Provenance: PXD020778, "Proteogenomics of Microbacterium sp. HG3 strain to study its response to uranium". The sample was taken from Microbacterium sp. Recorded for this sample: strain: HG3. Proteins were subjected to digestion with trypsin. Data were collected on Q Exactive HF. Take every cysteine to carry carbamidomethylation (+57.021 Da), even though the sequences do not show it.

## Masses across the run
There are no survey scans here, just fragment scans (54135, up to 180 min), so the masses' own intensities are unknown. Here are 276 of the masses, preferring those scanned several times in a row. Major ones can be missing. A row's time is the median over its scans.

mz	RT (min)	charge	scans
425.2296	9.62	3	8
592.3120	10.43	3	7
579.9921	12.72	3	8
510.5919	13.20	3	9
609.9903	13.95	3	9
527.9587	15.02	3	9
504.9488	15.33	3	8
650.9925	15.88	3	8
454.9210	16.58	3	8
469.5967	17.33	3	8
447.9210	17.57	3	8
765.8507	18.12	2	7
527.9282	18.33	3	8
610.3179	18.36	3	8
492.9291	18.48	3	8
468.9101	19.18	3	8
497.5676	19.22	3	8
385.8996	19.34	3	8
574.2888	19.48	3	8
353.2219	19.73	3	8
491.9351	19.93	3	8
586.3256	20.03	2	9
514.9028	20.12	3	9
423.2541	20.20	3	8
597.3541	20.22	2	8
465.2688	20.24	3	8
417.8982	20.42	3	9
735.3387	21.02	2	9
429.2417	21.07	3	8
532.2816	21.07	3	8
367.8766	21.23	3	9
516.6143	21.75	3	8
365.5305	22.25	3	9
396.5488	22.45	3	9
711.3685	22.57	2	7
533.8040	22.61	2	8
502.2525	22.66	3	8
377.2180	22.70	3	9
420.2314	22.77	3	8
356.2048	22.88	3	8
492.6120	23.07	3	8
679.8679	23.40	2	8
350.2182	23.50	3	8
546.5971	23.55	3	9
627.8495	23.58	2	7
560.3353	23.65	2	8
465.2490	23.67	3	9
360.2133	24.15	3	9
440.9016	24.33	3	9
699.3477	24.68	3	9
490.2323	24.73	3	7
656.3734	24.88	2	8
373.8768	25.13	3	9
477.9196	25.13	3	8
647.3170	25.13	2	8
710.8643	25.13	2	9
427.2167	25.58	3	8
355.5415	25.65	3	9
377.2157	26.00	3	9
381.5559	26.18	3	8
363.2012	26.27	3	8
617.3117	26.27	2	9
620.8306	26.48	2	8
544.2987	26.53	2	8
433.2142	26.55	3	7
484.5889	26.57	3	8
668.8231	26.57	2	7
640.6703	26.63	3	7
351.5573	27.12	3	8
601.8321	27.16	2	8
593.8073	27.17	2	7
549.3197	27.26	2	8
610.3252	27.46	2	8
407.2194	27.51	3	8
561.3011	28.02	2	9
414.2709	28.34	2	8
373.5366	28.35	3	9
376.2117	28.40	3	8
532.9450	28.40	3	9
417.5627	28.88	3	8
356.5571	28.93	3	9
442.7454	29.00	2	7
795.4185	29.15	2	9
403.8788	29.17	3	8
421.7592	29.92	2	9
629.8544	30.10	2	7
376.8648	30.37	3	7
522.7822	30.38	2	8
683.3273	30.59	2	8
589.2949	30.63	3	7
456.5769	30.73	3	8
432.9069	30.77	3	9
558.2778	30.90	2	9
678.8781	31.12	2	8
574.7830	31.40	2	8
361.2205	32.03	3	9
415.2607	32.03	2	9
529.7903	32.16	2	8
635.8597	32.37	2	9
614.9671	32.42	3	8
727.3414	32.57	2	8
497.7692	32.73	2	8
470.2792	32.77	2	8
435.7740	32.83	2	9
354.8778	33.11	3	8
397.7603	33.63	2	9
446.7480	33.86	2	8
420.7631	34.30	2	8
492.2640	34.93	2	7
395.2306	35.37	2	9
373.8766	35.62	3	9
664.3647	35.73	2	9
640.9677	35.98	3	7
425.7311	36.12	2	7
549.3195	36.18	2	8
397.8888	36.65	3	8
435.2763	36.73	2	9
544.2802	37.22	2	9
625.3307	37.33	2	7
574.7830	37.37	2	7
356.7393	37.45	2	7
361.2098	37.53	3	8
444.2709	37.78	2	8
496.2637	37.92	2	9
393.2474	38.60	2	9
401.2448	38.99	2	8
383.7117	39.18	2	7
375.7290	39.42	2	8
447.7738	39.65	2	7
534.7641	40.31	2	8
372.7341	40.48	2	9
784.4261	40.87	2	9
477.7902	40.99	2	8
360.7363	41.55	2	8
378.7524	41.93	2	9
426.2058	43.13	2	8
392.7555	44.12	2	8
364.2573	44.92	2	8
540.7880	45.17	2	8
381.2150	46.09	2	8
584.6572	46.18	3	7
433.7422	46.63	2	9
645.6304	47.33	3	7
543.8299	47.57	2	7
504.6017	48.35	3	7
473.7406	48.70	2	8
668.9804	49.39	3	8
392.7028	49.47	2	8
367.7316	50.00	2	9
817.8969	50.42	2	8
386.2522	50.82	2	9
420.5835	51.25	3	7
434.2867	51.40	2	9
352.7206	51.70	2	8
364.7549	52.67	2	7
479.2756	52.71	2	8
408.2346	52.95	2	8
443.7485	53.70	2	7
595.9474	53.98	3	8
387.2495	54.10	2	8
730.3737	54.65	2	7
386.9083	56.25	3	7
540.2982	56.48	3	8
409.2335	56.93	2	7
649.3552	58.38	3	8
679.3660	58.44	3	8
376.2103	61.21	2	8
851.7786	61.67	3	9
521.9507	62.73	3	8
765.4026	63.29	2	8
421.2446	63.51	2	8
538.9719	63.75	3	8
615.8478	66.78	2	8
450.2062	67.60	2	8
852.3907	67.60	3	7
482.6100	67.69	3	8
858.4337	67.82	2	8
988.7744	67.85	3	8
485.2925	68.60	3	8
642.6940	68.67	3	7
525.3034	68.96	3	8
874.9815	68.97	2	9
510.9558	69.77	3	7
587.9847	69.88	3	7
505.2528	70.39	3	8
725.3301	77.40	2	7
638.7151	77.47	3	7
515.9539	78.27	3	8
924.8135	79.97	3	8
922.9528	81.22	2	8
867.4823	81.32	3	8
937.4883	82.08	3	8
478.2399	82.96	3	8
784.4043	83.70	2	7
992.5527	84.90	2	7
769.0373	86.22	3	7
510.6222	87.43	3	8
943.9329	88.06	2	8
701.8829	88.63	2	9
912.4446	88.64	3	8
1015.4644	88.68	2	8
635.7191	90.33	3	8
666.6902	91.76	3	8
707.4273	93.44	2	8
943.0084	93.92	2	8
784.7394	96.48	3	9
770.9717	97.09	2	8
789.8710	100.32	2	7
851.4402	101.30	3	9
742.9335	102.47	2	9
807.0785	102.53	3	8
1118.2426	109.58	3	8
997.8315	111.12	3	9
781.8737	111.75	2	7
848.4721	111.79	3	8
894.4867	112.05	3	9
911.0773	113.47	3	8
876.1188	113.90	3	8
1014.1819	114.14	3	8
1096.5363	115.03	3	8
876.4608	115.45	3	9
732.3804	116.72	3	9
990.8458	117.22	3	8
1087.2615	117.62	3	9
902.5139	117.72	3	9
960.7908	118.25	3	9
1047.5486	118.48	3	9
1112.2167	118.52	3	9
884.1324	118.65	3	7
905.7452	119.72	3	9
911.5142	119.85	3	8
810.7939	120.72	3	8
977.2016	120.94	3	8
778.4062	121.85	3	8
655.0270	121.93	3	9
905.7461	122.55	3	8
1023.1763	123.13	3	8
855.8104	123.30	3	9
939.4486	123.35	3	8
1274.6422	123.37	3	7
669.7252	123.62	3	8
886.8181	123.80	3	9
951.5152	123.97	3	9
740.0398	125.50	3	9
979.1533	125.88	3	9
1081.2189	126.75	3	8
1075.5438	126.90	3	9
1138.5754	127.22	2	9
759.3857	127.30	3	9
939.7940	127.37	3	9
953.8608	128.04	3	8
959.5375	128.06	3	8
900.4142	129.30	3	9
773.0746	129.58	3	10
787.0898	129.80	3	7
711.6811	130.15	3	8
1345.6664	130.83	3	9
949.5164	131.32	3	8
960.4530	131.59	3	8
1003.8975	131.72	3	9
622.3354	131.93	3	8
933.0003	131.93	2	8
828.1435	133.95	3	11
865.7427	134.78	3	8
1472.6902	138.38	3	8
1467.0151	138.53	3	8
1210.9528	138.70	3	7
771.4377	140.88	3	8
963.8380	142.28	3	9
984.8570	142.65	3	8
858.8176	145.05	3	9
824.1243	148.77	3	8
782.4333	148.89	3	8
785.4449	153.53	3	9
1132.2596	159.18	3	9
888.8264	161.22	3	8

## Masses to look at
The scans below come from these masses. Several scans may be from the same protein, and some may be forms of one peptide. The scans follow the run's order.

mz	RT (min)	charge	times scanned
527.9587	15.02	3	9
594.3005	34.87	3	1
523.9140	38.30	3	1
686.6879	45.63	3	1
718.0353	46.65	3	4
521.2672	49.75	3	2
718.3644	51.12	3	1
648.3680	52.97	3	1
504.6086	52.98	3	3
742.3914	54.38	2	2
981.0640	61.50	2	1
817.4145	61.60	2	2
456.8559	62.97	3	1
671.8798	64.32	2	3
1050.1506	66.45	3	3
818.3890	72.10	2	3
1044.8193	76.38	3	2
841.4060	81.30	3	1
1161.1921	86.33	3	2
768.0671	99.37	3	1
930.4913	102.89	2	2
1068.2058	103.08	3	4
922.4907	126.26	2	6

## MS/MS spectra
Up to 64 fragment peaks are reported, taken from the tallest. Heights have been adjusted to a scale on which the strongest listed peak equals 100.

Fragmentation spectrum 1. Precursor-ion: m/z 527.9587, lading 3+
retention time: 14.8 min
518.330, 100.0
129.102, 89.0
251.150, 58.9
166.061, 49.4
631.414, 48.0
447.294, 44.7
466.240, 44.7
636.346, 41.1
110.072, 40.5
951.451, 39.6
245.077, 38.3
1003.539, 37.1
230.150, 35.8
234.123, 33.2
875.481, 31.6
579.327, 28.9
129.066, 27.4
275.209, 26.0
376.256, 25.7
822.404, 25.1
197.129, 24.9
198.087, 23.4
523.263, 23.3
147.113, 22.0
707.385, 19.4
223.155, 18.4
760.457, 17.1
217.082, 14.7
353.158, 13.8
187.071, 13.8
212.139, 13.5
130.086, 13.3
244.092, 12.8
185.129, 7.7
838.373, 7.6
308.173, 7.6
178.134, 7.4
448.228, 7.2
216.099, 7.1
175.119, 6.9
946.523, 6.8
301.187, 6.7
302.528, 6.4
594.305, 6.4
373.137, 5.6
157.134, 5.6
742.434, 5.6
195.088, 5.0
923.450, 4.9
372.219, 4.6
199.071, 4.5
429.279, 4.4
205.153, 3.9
Candidates, best first: {"IHGSALGADELAATKK": 0.99}
Annotation:
- Imm-H, 110.072
- internal GA, 129.066
- y1-H2O, 129.102
- y1-NH3, 130.086
- y1, 147.113
- internal AL-CO, 157.134
- internal AL, 185.129
- internal AD, 187.071
- internal HG, 195.088
- internal GSA-H2O, 198.087
- internal TK-H2O, 212.139
- internal GSA, 216.099
- internal DE-CO, 217.082
- a2, 223.155
- internal TK, 230.150
- internal GAD, 244.092
- internal DE, 245.077
- b2, 251.150
- y2, 275.209
- internal ATK, 301.187
- b3, 308.173
- internal HGSA, 353.158
- y7-NH3++, 372.219
- internal GADE, 373.137
- y3, 376.256
- y4-H2O, 429.279
- y4, 447.294
- b5-H2O, 448.228
- b5, 466.240
- y5, 518.330
- b6, 579.327
- y6, 631.414
- b7, 636.346
- b8, 707.385
- y7-H2O, 742.434
- y7, 760.457
- b9, 822.404
- y8, 875.481
- y9, 946.523
- b10, 951.451
- y10, 1003.539

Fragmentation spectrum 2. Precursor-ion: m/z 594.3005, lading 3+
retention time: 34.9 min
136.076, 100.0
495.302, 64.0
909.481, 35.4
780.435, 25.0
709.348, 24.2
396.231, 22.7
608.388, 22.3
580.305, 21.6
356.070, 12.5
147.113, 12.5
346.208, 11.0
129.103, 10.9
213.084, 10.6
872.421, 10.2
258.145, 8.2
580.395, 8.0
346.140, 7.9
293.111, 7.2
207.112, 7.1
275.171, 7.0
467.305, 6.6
Candidates, best first: {"RPAAVLGDEYEYAAQK": 0.99}
Annotation:
- y1-H2O, 129.103
- Imm-Y, 136.076
- y1, 147.113
- y2-NH3, 258.145
- y2, 275.171
- internal EY, 293.111
- y3, 346.208
- b4, 396.231
- a5, 467.305
- b5, 495.302
- y5, 580.305
- a6, 580.395
- b6, 608.388
- y6, 709.348
- b8, 780.435
- y7, 872.421
- b9, 909.481

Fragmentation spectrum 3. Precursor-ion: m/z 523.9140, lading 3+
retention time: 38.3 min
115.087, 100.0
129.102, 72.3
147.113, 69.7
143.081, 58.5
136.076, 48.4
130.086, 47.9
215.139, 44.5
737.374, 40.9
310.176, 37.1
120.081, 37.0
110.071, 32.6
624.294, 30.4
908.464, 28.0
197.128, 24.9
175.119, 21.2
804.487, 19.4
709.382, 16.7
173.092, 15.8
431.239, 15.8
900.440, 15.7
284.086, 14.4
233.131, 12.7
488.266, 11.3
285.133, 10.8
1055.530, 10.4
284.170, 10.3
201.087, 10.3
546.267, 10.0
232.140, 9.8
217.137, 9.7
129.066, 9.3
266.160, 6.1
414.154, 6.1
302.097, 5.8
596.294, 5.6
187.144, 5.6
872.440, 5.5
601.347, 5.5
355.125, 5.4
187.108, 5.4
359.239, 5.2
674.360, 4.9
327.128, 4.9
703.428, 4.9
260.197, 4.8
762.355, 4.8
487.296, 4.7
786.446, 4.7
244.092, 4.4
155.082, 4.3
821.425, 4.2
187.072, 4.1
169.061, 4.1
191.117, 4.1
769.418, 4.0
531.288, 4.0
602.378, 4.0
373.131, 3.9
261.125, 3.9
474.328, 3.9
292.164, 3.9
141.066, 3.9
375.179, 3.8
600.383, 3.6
Candidates, best first: {"AAEGDAFSFKDFHK": 0.99}
From: DUF885 domain-containing protein (MLI01_18650, A0A4Y4B987, Microbacterium maritypicum)
Annotation:
- Imm-H, 110.071
- a2, 115.087
- Imm-F, 120.081
- y1-H2O, 129.102
- y1-NH3, 130.086
- b2, 143.081
- y1, 147.113
- internal EG-H2O, 169.061
- internal AE-CO, 173.092
- internal EG, 187.072
- internal AE, 201.087
- internal GDA, 244.092
- y2-H2O, 266.160
- internal EGD-H2O, 284.086
- y2, 284.170
- internal FH, 285.133
- internal EGD, 302.097
- y3, 431.239
- y4, 546.267
- y5, 674.360
- y6, 821.425
- y7, 908.464
- y8, 1055.530

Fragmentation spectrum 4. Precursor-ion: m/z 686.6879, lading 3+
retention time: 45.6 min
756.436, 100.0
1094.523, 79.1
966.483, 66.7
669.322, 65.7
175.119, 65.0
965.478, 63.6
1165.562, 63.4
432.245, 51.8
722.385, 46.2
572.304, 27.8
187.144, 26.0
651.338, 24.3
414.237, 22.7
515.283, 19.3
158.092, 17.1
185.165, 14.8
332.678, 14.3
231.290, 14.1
Candidates, best first: {"RLLAGTSGHAEGWALYAER": 0.90}
From: DUF885 domain-containing protein (MLI01_18650, A0A4Y4B987, Microbacterium maritypicum)
Annotation:
- y1-NH3, 158.092
- y1, 175.119
- y5, 651.338
- y6, 722.385
- b8, 756.436
- y8, 965.478
- y8 M+1, 966.483
- y9, 1094.523
- y10, 1165.562

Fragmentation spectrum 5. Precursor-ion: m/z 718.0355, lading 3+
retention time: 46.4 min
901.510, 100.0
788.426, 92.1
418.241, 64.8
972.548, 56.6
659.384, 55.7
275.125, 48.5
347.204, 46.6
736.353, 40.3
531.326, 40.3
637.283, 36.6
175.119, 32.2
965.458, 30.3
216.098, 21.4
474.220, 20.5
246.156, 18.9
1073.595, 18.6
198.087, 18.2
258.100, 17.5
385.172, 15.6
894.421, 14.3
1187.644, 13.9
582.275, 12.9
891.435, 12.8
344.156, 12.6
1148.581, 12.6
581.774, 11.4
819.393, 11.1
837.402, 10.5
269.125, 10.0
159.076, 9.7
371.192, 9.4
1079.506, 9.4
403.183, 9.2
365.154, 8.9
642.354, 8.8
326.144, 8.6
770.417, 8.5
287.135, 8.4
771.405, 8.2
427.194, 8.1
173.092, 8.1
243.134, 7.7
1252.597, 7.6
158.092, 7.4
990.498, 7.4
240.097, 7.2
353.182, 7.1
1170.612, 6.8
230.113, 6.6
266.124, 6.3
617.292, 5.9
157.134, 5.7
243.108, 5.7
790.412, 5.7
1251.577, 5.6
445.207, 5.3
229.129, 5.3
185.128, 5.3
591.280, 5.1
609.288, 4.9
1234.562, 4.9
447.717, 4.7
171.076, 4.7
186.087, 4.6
Candidates, best first: {"HHQAYVTGANTALEQLATAR": 0.99}
From: Superoxide dismutase (MLI01_15220, A0A4Y4B8U6, Microbacterium maritypicum)
Annotation:
- internal AL-CO, 157.134
- y1-NH3, 158.092
- internal TG, 159.076
- internal TA, 173.092
- y1, 175.119
- internal AL, 185.128
- internal AN, 186.087
- internal NT-H2O, 198.087
- internal NT, 216.098
- y2-NH3, 229.129
- internal TGA, 230.113
- internal GAN, 243.108
- internal LE, 243.134
- y2, 246.156
- internal HQ, 266.124
- internal ANT-H2O, 269.125
- b2, 275.125
- internal ANT, 287.135
- internal TGAN, 344.156
- y3, 347.204
- internal LEQ-H2O, 353.182
- internal LEQ, 371.192
- b3-H2O, 385.172
- b3, 403.183
- y4, 418.241
- b8++, 447.717
- b4, 474.220
- y5, 531.326
- b11-H2O++, 581.774
- b11-H2O++ M+1, 582.275
- a5, 609.288
- b12-H2O++, 617.292
- b5, 637.283
- y6-NH3, 642.354
- y6, 659.384
- b6, 736.353
- y7-H2O, 770.417
- y7-NH3, 771.405
- y7, 788.426
- b7-H2O, 819.393
- b7, 837.402
- b8, 894.421
- y8, 901.510
- b9, 965.458
- y9, 972.548
- y10, 1073.595
- b10, 1079.506
- y11-NH3, 1170.612
- y11, 1187.644
- b12-NH3, 1234.562
- b12, 1251.577

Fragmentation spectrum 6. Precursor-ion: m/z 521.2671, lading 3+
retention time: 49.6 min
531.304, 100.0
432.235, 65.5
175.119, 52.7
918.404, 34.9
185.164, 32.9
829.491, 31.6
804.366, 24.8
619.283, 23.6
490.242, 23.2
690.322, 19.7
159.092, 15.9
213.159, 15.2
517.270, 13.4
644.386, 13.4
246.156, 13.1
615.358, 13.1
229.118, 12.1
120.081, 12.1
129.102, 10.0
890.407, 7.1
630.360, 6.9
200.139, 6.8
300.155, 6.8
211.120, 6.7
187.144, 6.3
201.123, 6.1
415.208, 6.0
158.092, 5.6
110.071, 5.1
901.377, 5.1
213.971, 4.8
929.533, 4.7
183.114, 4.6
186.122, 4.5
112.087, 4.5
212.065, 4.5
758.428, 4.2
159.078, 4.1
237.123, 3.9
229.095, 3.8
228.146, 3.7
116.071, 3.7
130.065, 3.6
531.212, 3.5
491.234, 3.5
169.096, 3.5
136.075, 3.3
Candidates, best first: {"ARFDEANNIVWAR": 0.99}
From: Polyphosphate kinase (ppk, A0AAJ5V9S4, Microbacterium maritypicum)
Annotation:
- Imm-R-NH3, 112.087
- Imm-F, 120.081
- y1-NH3, 158.092
- Imm-W, 159.092
- y1, 175.119
- internal IV-CO, 185.164
- b2-NH3, 211.120
- internal IV, 213.159
- b2, 228.146
- internal NN, 229.095
- y2, 246.156
- y3-NH3, 415.208
- y3, 432.235
- b4, 490.242
- y4, 531.304
- b5, 619.283
- y5, 644.386
- b6, 690.322
- y6, 758.428
- b7, 804.366
- a8, 890.407
- b8-NH3, 901.377
- b8, 918.404

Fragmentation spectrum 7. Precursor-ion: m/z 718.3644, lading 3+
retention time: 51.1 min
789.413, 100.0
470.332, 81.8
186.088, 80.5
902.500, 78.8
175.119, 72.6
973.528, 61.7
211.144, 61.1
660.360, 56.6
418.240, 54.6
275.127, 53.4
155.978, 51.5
Against scan 5, this peptide measures about 0.99 Da heavier. Shared peaks include scan 5's b2, y1 and y4. Shifted by that mass: scan 5's y6 to 660.360, y7 to 789.413, y8 to 902.500, y9 to 973.528.
Candidates, best first: {"HHQAYVTGANTALEQ(+0.98)LATAR": 0.85}
From: Superoxide dismutase (MLI01_15220, A0A4Y4B8U6, Microbacterium maritypicum)
Annotation:
- y1, 175.119
- internal AN, 186.088
- b2, 275.127
- y4, 418.240
- y6, 660.360
- y7, 789.413
- y8, 902.500
- y9, 973.528

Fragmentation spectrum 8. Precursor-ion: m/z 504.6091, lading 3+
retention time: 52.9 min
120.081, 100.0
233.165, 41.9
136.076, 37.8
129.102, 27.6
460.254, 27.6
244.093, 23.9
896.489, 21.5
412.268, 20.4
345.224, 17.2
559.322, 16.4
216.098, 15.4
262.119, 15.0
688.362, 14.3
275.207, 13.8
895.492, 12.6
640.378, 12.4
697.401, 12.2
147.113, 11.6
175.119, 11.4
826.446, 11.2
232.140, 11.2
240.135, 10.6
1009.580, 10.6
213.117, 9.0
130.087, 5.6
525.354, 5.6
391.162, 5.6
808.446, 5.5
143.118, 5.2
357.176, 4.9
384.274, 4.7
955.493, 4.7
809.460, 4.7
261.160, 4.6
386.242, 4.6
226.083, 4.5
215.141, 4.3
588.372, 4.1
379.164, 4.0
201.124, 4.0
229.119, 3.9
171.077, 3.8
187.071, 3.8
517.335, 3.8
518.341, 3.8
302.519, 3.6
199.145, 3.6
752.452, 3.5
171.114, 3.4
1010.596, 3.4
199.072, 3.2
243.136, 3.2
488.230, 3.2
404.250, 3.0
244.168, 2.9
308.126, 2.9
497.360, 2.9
Candidates, best first: {"LFNELSGYAIEKK": 0.99}
From: Polyphosphate kinase (ppk, A0AAJ5V9S4, Microbacterium maritypicum)
Annotation:
- Imm-F, 120.081
- y1-H2O, 129.102
- y1-NH3, 130.087
- Imm-Y, 136.076
- y1, 147.113
- a2, 233.165
- b2, 261.160
- y2, 275.207
- internal SGY, 308.126
- internal NEL, 357.176
- internal SGYA, 379.164
- y3-H2O, 386.242
- internal FNE, 391.162
- y3, 404.250
- y4, 517.335
- y5, 588.372
- y8, 895.492

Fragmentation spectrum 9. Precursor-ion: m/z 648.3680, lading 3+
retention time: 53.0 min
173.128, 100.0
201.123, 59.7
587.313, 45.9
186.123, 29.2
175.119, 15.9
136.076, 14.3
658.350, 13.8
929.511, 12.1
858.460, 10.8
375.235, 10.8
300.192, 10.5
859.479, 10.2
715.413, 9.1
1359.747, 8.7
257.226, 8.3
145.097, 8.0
Candidates, best first: {"TVVVGKPAYVASLAPDTVR": 0.99}
Annotation:
- Imm-Y, 136.076
- a2, 173.128
- y1, 175.119
- internal GK, 186.123
- b2, 201.123
- b3, 300.192
- y3, 375.235
- y5, 587.313
- y6, 658.350
- y8, 858.460
- y9, 929.511

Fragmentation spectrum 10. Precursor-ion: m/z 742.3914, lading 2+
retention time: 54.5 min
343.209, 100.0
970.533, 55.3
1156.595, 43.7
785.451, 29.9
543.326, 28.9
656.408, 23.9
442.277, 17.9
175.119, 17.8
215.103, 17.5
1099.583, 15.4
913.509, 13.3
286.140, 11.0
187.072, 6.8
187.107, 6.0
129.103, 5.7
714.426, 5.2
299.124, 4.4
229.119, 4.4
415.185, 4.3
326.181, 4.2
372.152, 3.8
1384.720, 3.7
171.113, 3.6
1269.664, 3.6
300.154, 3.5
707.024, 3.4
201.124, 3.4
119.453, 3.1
Candidates, best first: {"VDLGEGQELTVPAR": 0.99}
Annotation:
- internal LG, 171.113
- y1, 175.119
- internal GE, 187.072
- a2, 187.107
- internal TV, 201.124
- b2, 215.103
- internal DL, 229.119
- internal DLG, 286.140
- internal LGE, 300.154
- y3-NH3, 326.181
- y3, 343.209
- internal GEGQ, 372.152
- internal DLGE, 415.185
- y4, 442.277
- y5, 543.326
- y6, 656.408
- y7, 785.451
- y8, 913.509
- y9, 970.533
- y10, 1099.583
- y11, 1156.595

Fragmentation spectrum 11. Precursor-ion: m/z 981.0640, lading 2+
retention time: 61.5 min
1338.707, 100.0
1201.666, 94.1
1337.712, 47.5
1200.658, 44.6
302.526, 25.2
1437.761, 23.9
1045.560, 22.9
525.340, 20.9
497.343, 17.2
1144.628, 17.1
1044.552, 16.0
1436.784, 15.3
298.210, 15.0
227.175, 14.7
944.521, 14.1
Candidates, best first: {"LLAAGVVHGVTTNPTILER": 0.90}
From: Transaldolase (F6W70_01525, A0AAD3X2Z6, Microbacterium maritypicum)
Annotation:
- b2, 227.175
- b3, 298.210
- a6, 497.343
- b6, 525.340
- y11, 1200.658
- y12, 1337.712
- y13, 1436.784

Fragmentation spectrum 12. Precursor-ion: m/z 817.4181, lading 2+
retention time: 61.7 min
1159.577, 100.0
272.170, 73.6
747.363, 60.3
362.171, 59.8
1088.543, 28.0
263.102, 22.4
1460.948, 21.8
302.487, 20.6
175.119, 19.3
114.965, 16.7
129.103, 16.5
Candidates, best first: {"FDVIANQVTINDER": 0.90}
From: Amino acid ABC transporter substrate-binding protein (F6W70_03280, A0AAD3ZYY4, Microbacterium maritypicum)
Annotation:
- y1, 175.119
- b2, 263.102
- b3, 362.171
- y6, 747.363
- y9, 1088.543
- y10, 1159.577

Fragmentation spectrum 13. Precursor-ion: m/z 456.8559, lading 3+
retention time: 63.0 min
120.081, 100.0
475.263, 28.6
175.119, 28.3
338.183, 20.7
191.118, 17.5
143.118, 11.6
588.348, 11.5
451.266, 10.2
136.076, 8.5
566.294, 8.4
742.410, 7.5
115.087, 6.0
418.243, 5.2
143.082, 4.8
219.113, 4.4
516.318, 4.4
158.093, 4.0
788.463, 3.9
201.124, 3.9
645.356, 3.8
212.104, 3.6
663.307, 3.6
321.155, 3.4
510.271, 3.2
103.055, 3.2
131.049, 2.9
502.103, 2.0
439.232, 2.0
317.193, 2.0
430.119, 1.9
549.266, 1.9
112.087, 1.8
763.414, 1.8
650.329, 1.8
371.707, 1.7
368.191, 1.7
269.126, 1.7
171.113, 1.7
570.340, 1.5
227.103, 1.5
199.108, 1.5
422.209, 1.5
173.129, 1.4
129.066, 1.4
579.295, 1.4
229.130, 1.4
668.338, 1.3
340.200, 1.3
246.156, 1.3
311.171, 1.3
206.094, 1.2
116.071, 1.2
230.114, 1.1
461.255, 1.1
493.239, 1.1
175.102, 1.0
Candidates, best first: unidentified
Several fragments fit a peptide of similar m/z: AAGPNVASIIGTAAR, 3+, precursor 456.92. Ions: b2 143.082, y1 175.119, y2 246.156, y3 317.193, y4 418.243, y5 475.263, y6 588.348, b8 668.338, y8 788.463

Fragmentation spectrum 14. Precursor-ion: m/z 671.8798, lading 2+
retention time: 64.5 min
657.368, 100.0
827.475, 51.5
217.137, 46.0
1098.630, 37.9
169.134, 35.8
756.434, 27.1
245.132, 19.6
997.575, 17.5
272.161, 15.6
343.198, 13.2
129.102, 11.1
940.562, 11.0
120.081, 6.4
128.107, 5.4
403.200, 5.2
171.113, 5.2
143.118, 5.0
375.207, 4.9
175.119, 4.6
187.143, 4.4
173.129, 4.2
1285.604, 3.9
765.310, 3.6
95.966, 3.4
Candidates, best first: {"IMTGLAVPTNIGR": 0.99}
From: Polyphosphate kinase (ppk, A0AAJ5V9S4, Microbacterium maritypicum)
Annotation:
- internal GL-CO, 143.118
- internal GL, 171.113
- y1, 175.119
- a2, 217.137
- b2, 245.132
- internal TGL, 272.161
- internal TGLA, 343.198
- a4, 375.207
- b4, 403.200
- y6, 657.368
- y7, 756.434
- y8, 827.475
- y9, 940.562
- y10, 997.575
- y11, 1098.630

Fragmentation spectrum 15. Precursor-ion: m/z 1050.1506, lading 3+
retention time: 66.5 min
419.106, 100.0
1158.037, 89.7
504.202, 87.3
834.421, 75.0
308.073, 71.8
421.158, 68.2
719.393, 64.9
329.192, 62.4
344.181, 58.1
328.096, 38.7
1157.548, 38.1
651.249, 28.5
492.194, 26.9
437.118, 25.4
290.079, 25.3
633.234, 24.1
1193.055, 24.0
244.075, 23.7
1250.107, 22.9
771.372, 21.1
Candidates, best first: {"TLECM(+15.99)IAPTQEGGIYYTGPTDDFSRPGR": 0.90}
From: DUF885 domain-containing protein (MLI01_18650, A0A4Y4B987, Microbacterium maritypicum)
Annotation:
- y3, 329.192
- b3, 344.181
- internal ECM(+15.99)-H2O, 419.106
- internal CM(+15.99)I, 421.158
- internal ECM(+15.99), 437.118
- internal CM(+15.99)IA, 492.194
- b5-H2O, 633.234
- b5, 651.249
- y6, 719.393
- b7-CH4SO, 771.372
- y7, 834.421
- y21++, 1157.548
- y22++, 1193.055

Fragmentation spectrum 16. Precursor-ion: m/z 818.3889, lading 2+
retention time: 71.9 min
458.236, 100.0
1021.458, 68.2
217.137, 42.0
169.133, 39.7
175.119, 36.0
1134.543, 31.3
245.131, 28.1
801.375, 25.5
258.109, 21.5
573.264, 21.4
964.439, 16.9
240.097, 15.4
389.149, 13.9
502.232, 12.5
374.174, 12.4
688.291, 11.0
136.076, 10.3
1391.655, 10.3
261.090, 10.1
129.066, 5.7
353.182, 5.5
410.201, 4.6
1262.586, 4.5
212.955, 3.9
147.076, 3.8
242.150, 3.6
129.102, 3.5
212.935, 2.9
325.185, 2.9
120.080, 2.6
Candidates, best first: {"LMEQLGYLDDPADR": 0.99}
From: DUF885 domain-containing protein (MLI01_18650, A0A4Y4B987, Microbacterium maritypicum)
Annotation:
- Imm-Y, 136.076
- y1, 175.119
- a2, 217.137
- internal EQ-H2O, 240.097
- internal QL, 242.150
- b2, 245.131
- internal EQ, 258.109
- internal ME, 261.090
- b3, 374.174
- internal MEQ, 389.149
- y4, 458.236
- b4, 502.232
- y5, 573.264
- y6, 688.291
- y7, 801.375
- y8, 964.439
- y9, 1021.458
- y10, 1134.543
- y12, 1391.655

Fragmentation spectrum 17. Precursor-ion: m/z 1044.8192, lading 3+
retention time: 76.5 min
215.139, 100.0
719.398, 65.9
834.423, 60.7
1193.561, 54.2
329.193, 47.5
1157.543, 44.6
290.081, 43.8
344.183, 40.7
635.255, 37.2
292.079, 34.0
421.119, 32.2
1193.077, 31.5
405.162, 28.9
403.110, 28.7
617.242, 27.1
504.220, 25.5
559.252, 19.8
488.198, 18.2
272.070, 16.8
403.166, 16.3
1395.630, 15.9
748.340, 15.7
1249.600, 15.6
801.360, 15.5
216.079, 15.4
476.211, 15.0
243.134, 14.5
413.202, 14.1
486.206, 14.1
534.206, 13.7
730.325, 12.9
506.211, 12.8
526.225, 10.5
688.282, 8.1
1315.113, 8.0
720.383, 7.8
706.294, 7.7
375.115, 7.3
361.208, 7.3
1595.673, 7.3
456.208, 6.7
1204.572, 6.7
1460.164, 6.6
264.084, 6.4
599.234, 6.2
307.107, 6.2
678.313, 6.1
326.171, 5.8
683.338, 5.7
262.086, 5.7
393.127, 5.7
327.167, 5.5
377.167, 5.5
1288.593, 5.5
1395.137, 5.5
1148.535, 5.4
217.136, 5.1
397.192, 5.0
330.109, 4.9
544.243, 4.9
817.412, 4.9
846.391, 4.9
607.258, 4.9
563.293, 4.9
Compared with scan 15, this peptide measures about 15.99 Da lighter. Recurring here: that scan's b3, y3, y6, y7, y21++ and y22++. Shifted by that mass: that scan's b5 to 635.255.
Candidates, best first: {"TLECMIAPTQEGGIYYTGPTDDFSRPGR": 0.90}
From: DUF885 domain-containing protein (MLI01_18650, A0A4Y4B987, Microbacterium maritypicum)
Annotation:
- b2, 215.139
- internal LE, 243.134
- internal EC-CO, 262.086
- internal CM-CO, 264.084
- internal EC-H2O, 272.070
- internal EC, 290.081
- internal CM, 292.079
- b3-H2O, 326.171
- internal PTQ, 327.167
- y3, 329.193
- b3, 344.183
- internal ECM-H2O, 403.110
- internal LEC, 403.166
- internal CMI, 405.162
- internal ECM, 421.119
- internal PTQE, 456.208
- b4-H2O, 486.206
- b4, 504.220
- internal LECM, 534.206
- a5, 607.258
- b5-H2O, 617.242
- b5, 635.255
- y6, 719.398
- b6-H2O, 730.325
- b6, 748.340
- b7-H2O, 801.360
- y7, 834.423
- y21-H2O++, 1148.535
- y21++, 1157.543
- y22++, 1193.077
- y11, 1204.572
- y23++, 1249.600
- y12-NH3, 1288.593
- y24++, 1315.113
- y25++, 1395.137
- y25++ M+1, 1395.630

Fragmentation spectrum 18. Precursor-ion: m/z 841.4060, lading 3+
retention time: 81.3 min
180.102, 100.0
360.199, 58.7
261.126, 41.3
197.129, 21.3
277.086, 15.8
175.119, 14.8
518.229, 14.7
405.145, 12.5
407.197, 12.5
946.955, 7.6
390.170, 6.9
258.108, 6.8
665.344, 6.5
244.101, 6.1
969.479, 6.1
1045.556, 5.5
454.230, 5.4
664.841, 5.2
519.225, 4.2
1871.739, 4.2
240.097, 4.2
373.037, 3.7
Candidates, best first: {"LM(+15.99)EQLGYLDDPADRLGMLDGQR": 0.90}
From: DUF885 domain-containing protein (MLI01_18650, A0A4Y4B987, Microbacterium maritypicum)
Annotation:
- y1, 175.119
- b2-CH4SO, 197.129
- internal EQ-H2O, 240.097
- internal EQ, 258.108
- b2, 261.126
- internal M(+15.99)E, 277.086
- y3, 360.199
- b3, 390.170
- internal M(+15.99)EQ, 405.145
- b4-CH4SO, 454.230
- b4, 518.229
- y12++, 664.841
- y12++ M+1, 665.344
- y9, 1045.556

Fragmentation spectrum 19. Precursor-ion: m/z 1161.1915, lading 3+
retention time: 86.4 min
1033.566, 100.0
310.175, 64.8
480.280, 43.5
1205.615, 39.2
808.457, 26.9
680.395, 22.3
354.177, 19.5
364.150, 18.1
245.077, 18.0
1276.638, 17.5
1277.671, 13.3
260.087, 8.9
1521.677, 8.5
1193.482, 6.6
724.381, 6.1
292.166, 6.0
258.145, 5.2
Candidates, best first: {"IINDGGTADYDGYSGDVTFDEAGDPQGASIGIYK": 0.60}
Annotation:
- internal DE, 245.077
- internal SIG, 258.145
- internal SGD, 260.087
- y2-H2O, 292.166
- y2, 310.175
- internal PQGA, 354.177
- internal TFD, 364.150
- y4, 480.280
- y6, 680.395
- y8, 808.457
- y10, 1033.566
- y12, 1205.615
- y13, 1276.638

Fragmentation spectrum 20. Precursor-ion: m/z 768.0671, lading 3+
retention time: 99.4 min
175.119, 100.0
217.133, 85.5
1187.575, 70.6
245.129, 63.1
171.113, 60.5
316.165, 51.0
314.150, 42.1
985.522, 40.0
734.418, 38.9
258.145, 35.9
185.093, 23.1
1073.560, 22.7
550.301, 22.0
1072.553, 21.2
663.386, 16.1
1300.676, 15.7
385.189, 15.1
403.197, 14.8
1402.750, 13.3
Candidates, best first: {"IGSPFASLGATLDSGGHALFLDR": 0.90}
Annotation:
- b2, 171.113
- y1, 175.119
- internal SP, 185.093
- internal PF-CO, 217.133
- internal PF, 245.129
- b3, 258.145
- internal PFA, 316.165
- internal SPFA, 403.197
- y4, 550.301
- y5, 663.386
- y6, 734.418
- y9, 985.522
- y10, 1072.553
- y10 M+1, 1073.560
- y11, 1187.575
- y12, 1300.676

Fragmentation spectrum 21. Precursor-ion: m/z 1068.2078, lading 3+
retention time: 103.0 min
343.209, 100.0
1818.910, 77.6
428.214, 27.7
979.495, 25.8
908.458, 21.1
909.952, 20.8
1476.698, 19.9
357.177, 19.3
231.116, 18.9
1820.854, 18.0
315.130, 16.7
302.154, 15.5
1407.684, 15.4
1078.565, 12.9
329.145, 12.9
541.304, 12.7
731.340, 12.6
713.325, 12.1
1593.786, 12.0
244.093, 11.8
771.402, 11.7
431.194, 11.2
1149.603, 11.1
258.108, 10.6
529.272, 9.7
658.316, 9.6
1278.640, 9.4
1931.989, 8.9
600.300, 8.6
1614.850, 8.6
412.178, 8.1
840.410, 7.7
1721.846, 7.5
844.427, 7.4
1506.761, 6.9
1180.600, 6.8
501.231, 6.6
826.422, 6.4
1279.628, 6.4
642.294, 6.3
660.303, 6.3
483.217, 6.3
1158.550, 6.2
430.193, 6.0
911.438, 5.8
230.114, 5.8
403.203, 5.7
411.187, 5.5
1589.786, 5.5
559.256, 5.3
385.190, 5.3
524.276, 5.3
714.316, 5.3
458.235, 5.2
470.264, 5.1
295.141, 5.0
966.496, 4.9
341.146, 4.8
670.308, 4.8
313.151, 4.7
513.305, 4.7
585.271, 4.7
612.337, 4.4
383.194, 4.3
Candidates, best first: {"MVAEQTAIANEILPGASVEEAVAHLEADPAR": 0.99}
From: DUF885 domain-containing protein (MLI01_18650, A0A4Y4B987, Microbacterium maritypicum)
Annotation:
- internal QT, 230.114
- b2, 231.116
- internal NE, 244.093
- internal EQ, 258.108
- b3, 302.154
- internal PGAS, 313.151
- internal ANE, 315.130
- internal AEQ, 329.145
- y3, 343.209
- internal NEI, 357.177
- a4, 403.203
- internal VAEQ, 428.214
- internal AEQT, 430.193
- b4, 431.194
- y4, 458.235
- internal NEIL, 470.264
- y5, 529.272
- b5, 559.256
- b6-H2O, 642.294
- y6, 658.316
- b6, 660.303
- b7-H2O, 713.325
- b7-NH3, 714.316
- b7, 731.340
- y7, 771.402
- b8, 844.427
- y8, 908.458
- y18++, 909.952
- y19++, 966.496
- y9, 979.495
- y10, 1078.565
- y11, 1149.603
- b11, 1158.550
- y12, 1278.640
- y13, 1407.684
- y14, 1506.761
- y15, 1593.786
- y17, 1721.846
- y18, 1818.910
- y19, 1931.989

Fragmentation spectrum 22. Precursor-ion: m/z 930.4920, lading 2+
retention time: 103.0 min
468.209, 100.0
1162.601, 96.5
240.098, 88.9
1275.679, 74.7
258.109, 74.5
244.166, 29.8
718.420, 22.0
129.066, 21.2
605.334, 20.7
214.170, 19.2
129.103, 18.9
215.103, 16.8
Candidates, best first: {"EQLDVLSDEILTLM(+15.99)PK": 0.90}
Annotation:
- y1-H2O, 129.103
- internal DV, 215.103
- b2-H2O, 240.098
- y2, 244.166
- b2, 258.109
- b4-H2O, 468.209
- y5, 605.334
- y6, 718.420
- y10, 1162.601
- y11, 1275.679

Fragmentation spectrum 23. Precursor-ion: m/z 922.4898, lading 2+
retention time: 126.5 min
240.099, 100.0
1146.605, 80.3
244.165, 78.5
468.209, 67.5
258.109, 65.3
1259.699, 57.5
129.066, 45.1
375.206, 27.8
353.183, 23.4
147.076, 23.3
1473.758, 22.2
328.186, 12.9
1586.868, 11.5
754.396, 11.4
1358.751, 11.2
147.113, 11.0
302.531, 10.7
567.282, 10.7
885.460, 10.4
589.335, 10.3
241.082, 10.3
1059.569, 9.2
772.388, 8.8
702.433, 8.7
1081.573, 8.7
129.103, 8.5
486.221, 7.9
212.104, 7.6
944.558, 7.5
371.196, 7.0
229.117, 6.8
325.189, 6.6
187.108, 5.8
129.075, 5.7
Against scan 22, this peptide measures about 16.00 Da lighter. Recurring here: scan 22's b2 and y2. Shifted by that mass: that scan's y5 to 589.335, y10 to 1146.605, y11 to 1259.699.
Candidates, best first: {"EQLDVLSDEILTLMPK": 0.99}
Annotation:
- y1-H2O, 129.103
- y1, 147.113
- internal LD, 229.117
- b2-H2O, 240.099
- b2-NH3, 241.082
- y2, 244.165
- b2, 258.109
- internal LDV, 328.186
- b3-H2O, 353.183
- b3, 371.196
- y3, 375.206
- b4-H2O, 468.209
- b4, 486.221
- b5-H2O, 567.282
- y5, 589.335
- y6, 702.433
- y8, 944.558
- y9, 1059.569
- y10, 1146.605
- y11, 1259.699
- y12, 1358.751
- y13, 1473.758
- y14, 1586.868

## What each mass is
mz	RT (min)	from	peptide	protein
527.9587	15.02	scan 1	IHGSALGADELAATKK	-
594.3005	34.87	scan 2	RPAAVLGDEYEYAAQK	-
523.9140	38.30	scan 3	AAEGDAFSFKDFHK	DUF885 domain-containing protein (A0A4Y4B987)
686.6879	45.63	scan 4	RLLAGTSGHAEGWALYAER	DUF885 domain-containing protein (A0A4Y4B987)
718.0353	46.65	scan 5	HHQAYVTGANTALEQLATAR	Superoxide dismutase (A0A4Y4B8U6)
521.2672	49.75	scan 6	ARFDEANNIVWAR	ppk
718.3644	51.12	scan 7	HHQAYVTGANTALEQ(+0.98)LATAR	Superoxide dismutase (A0A4Y4B8U6)
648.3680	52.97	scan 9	TVVVGKPAYVASLAPDTVR	-
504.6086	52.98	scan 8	LFNELSGYAIEKK	ppk
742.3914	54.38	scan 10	VDLGEGQELTVPAR	-
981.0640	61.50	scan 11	LLAAGVVHGVTTNPTILER	Transaldolase (A0AAD3X2Z6)
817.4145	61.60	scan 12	FDVIANQVTINDER	Amino acid ABC transporter substrate-binding protein (A0AAD3ZYY4)
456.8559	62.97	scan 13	unknown	-
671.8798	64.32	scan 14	IMTGLAVPTNIGR	ppk
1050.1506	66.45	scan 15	TLECM(+15.99)IAPTQEGGIYYTGPTDDFSRPGR	DUF885 domain-containing protein (A0A4Y4B987)
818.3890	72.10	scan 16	LMEQLGYLDDPADR	DUF885 domain-containing protein (A0A4Y4B987)
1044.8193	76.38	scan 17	TLECMIAPTQEGGIYYTGPTDDFSRPGR	DUF885 domain-containing protein (A0A4Y4B987)
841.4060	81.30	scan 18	LM(+15.99)EQLGYLDDPADRLGMLDGQR	DUF885 domain-containing protein (A0A4Y4B987)
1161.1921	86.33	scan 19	IINDGGTADYDGYSGDVTFDEAGDPQGASIGIYK (uncertain)	-
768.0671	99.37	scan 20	IGSPFASLGATLDSGGHALFLDR	-
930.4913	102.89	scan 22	EQLDVLSDEILTLM(+15.99)PK	-
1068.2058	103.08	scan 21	MVAEQTAIANEILPGASVEEAVAHLEADPAR	DUF885 domain-containing protein (A0A4Y4B987)
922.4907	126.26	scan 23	EQLDVLSDEILTLMPK	-

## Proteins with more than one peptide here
- Scans 3, 4, 15, 16, 17, 18 and 21: 6 peptides of DUF885 domain-containing protein (MLI01_18650, A0A4Y4B987, Microbacterium maritypicum). These scans cover residues 266-296, 332-359, 407-447 and 525-538 of its 558 residues.
- Scans 6, 8 and 14: 3 peptides of Polyphosphate kinase (ppk, A0AAJ5V9S4, Microbacterium maritypicum). These scans cover residues 88-100, 432-444 and 515-527 of its 721 residues.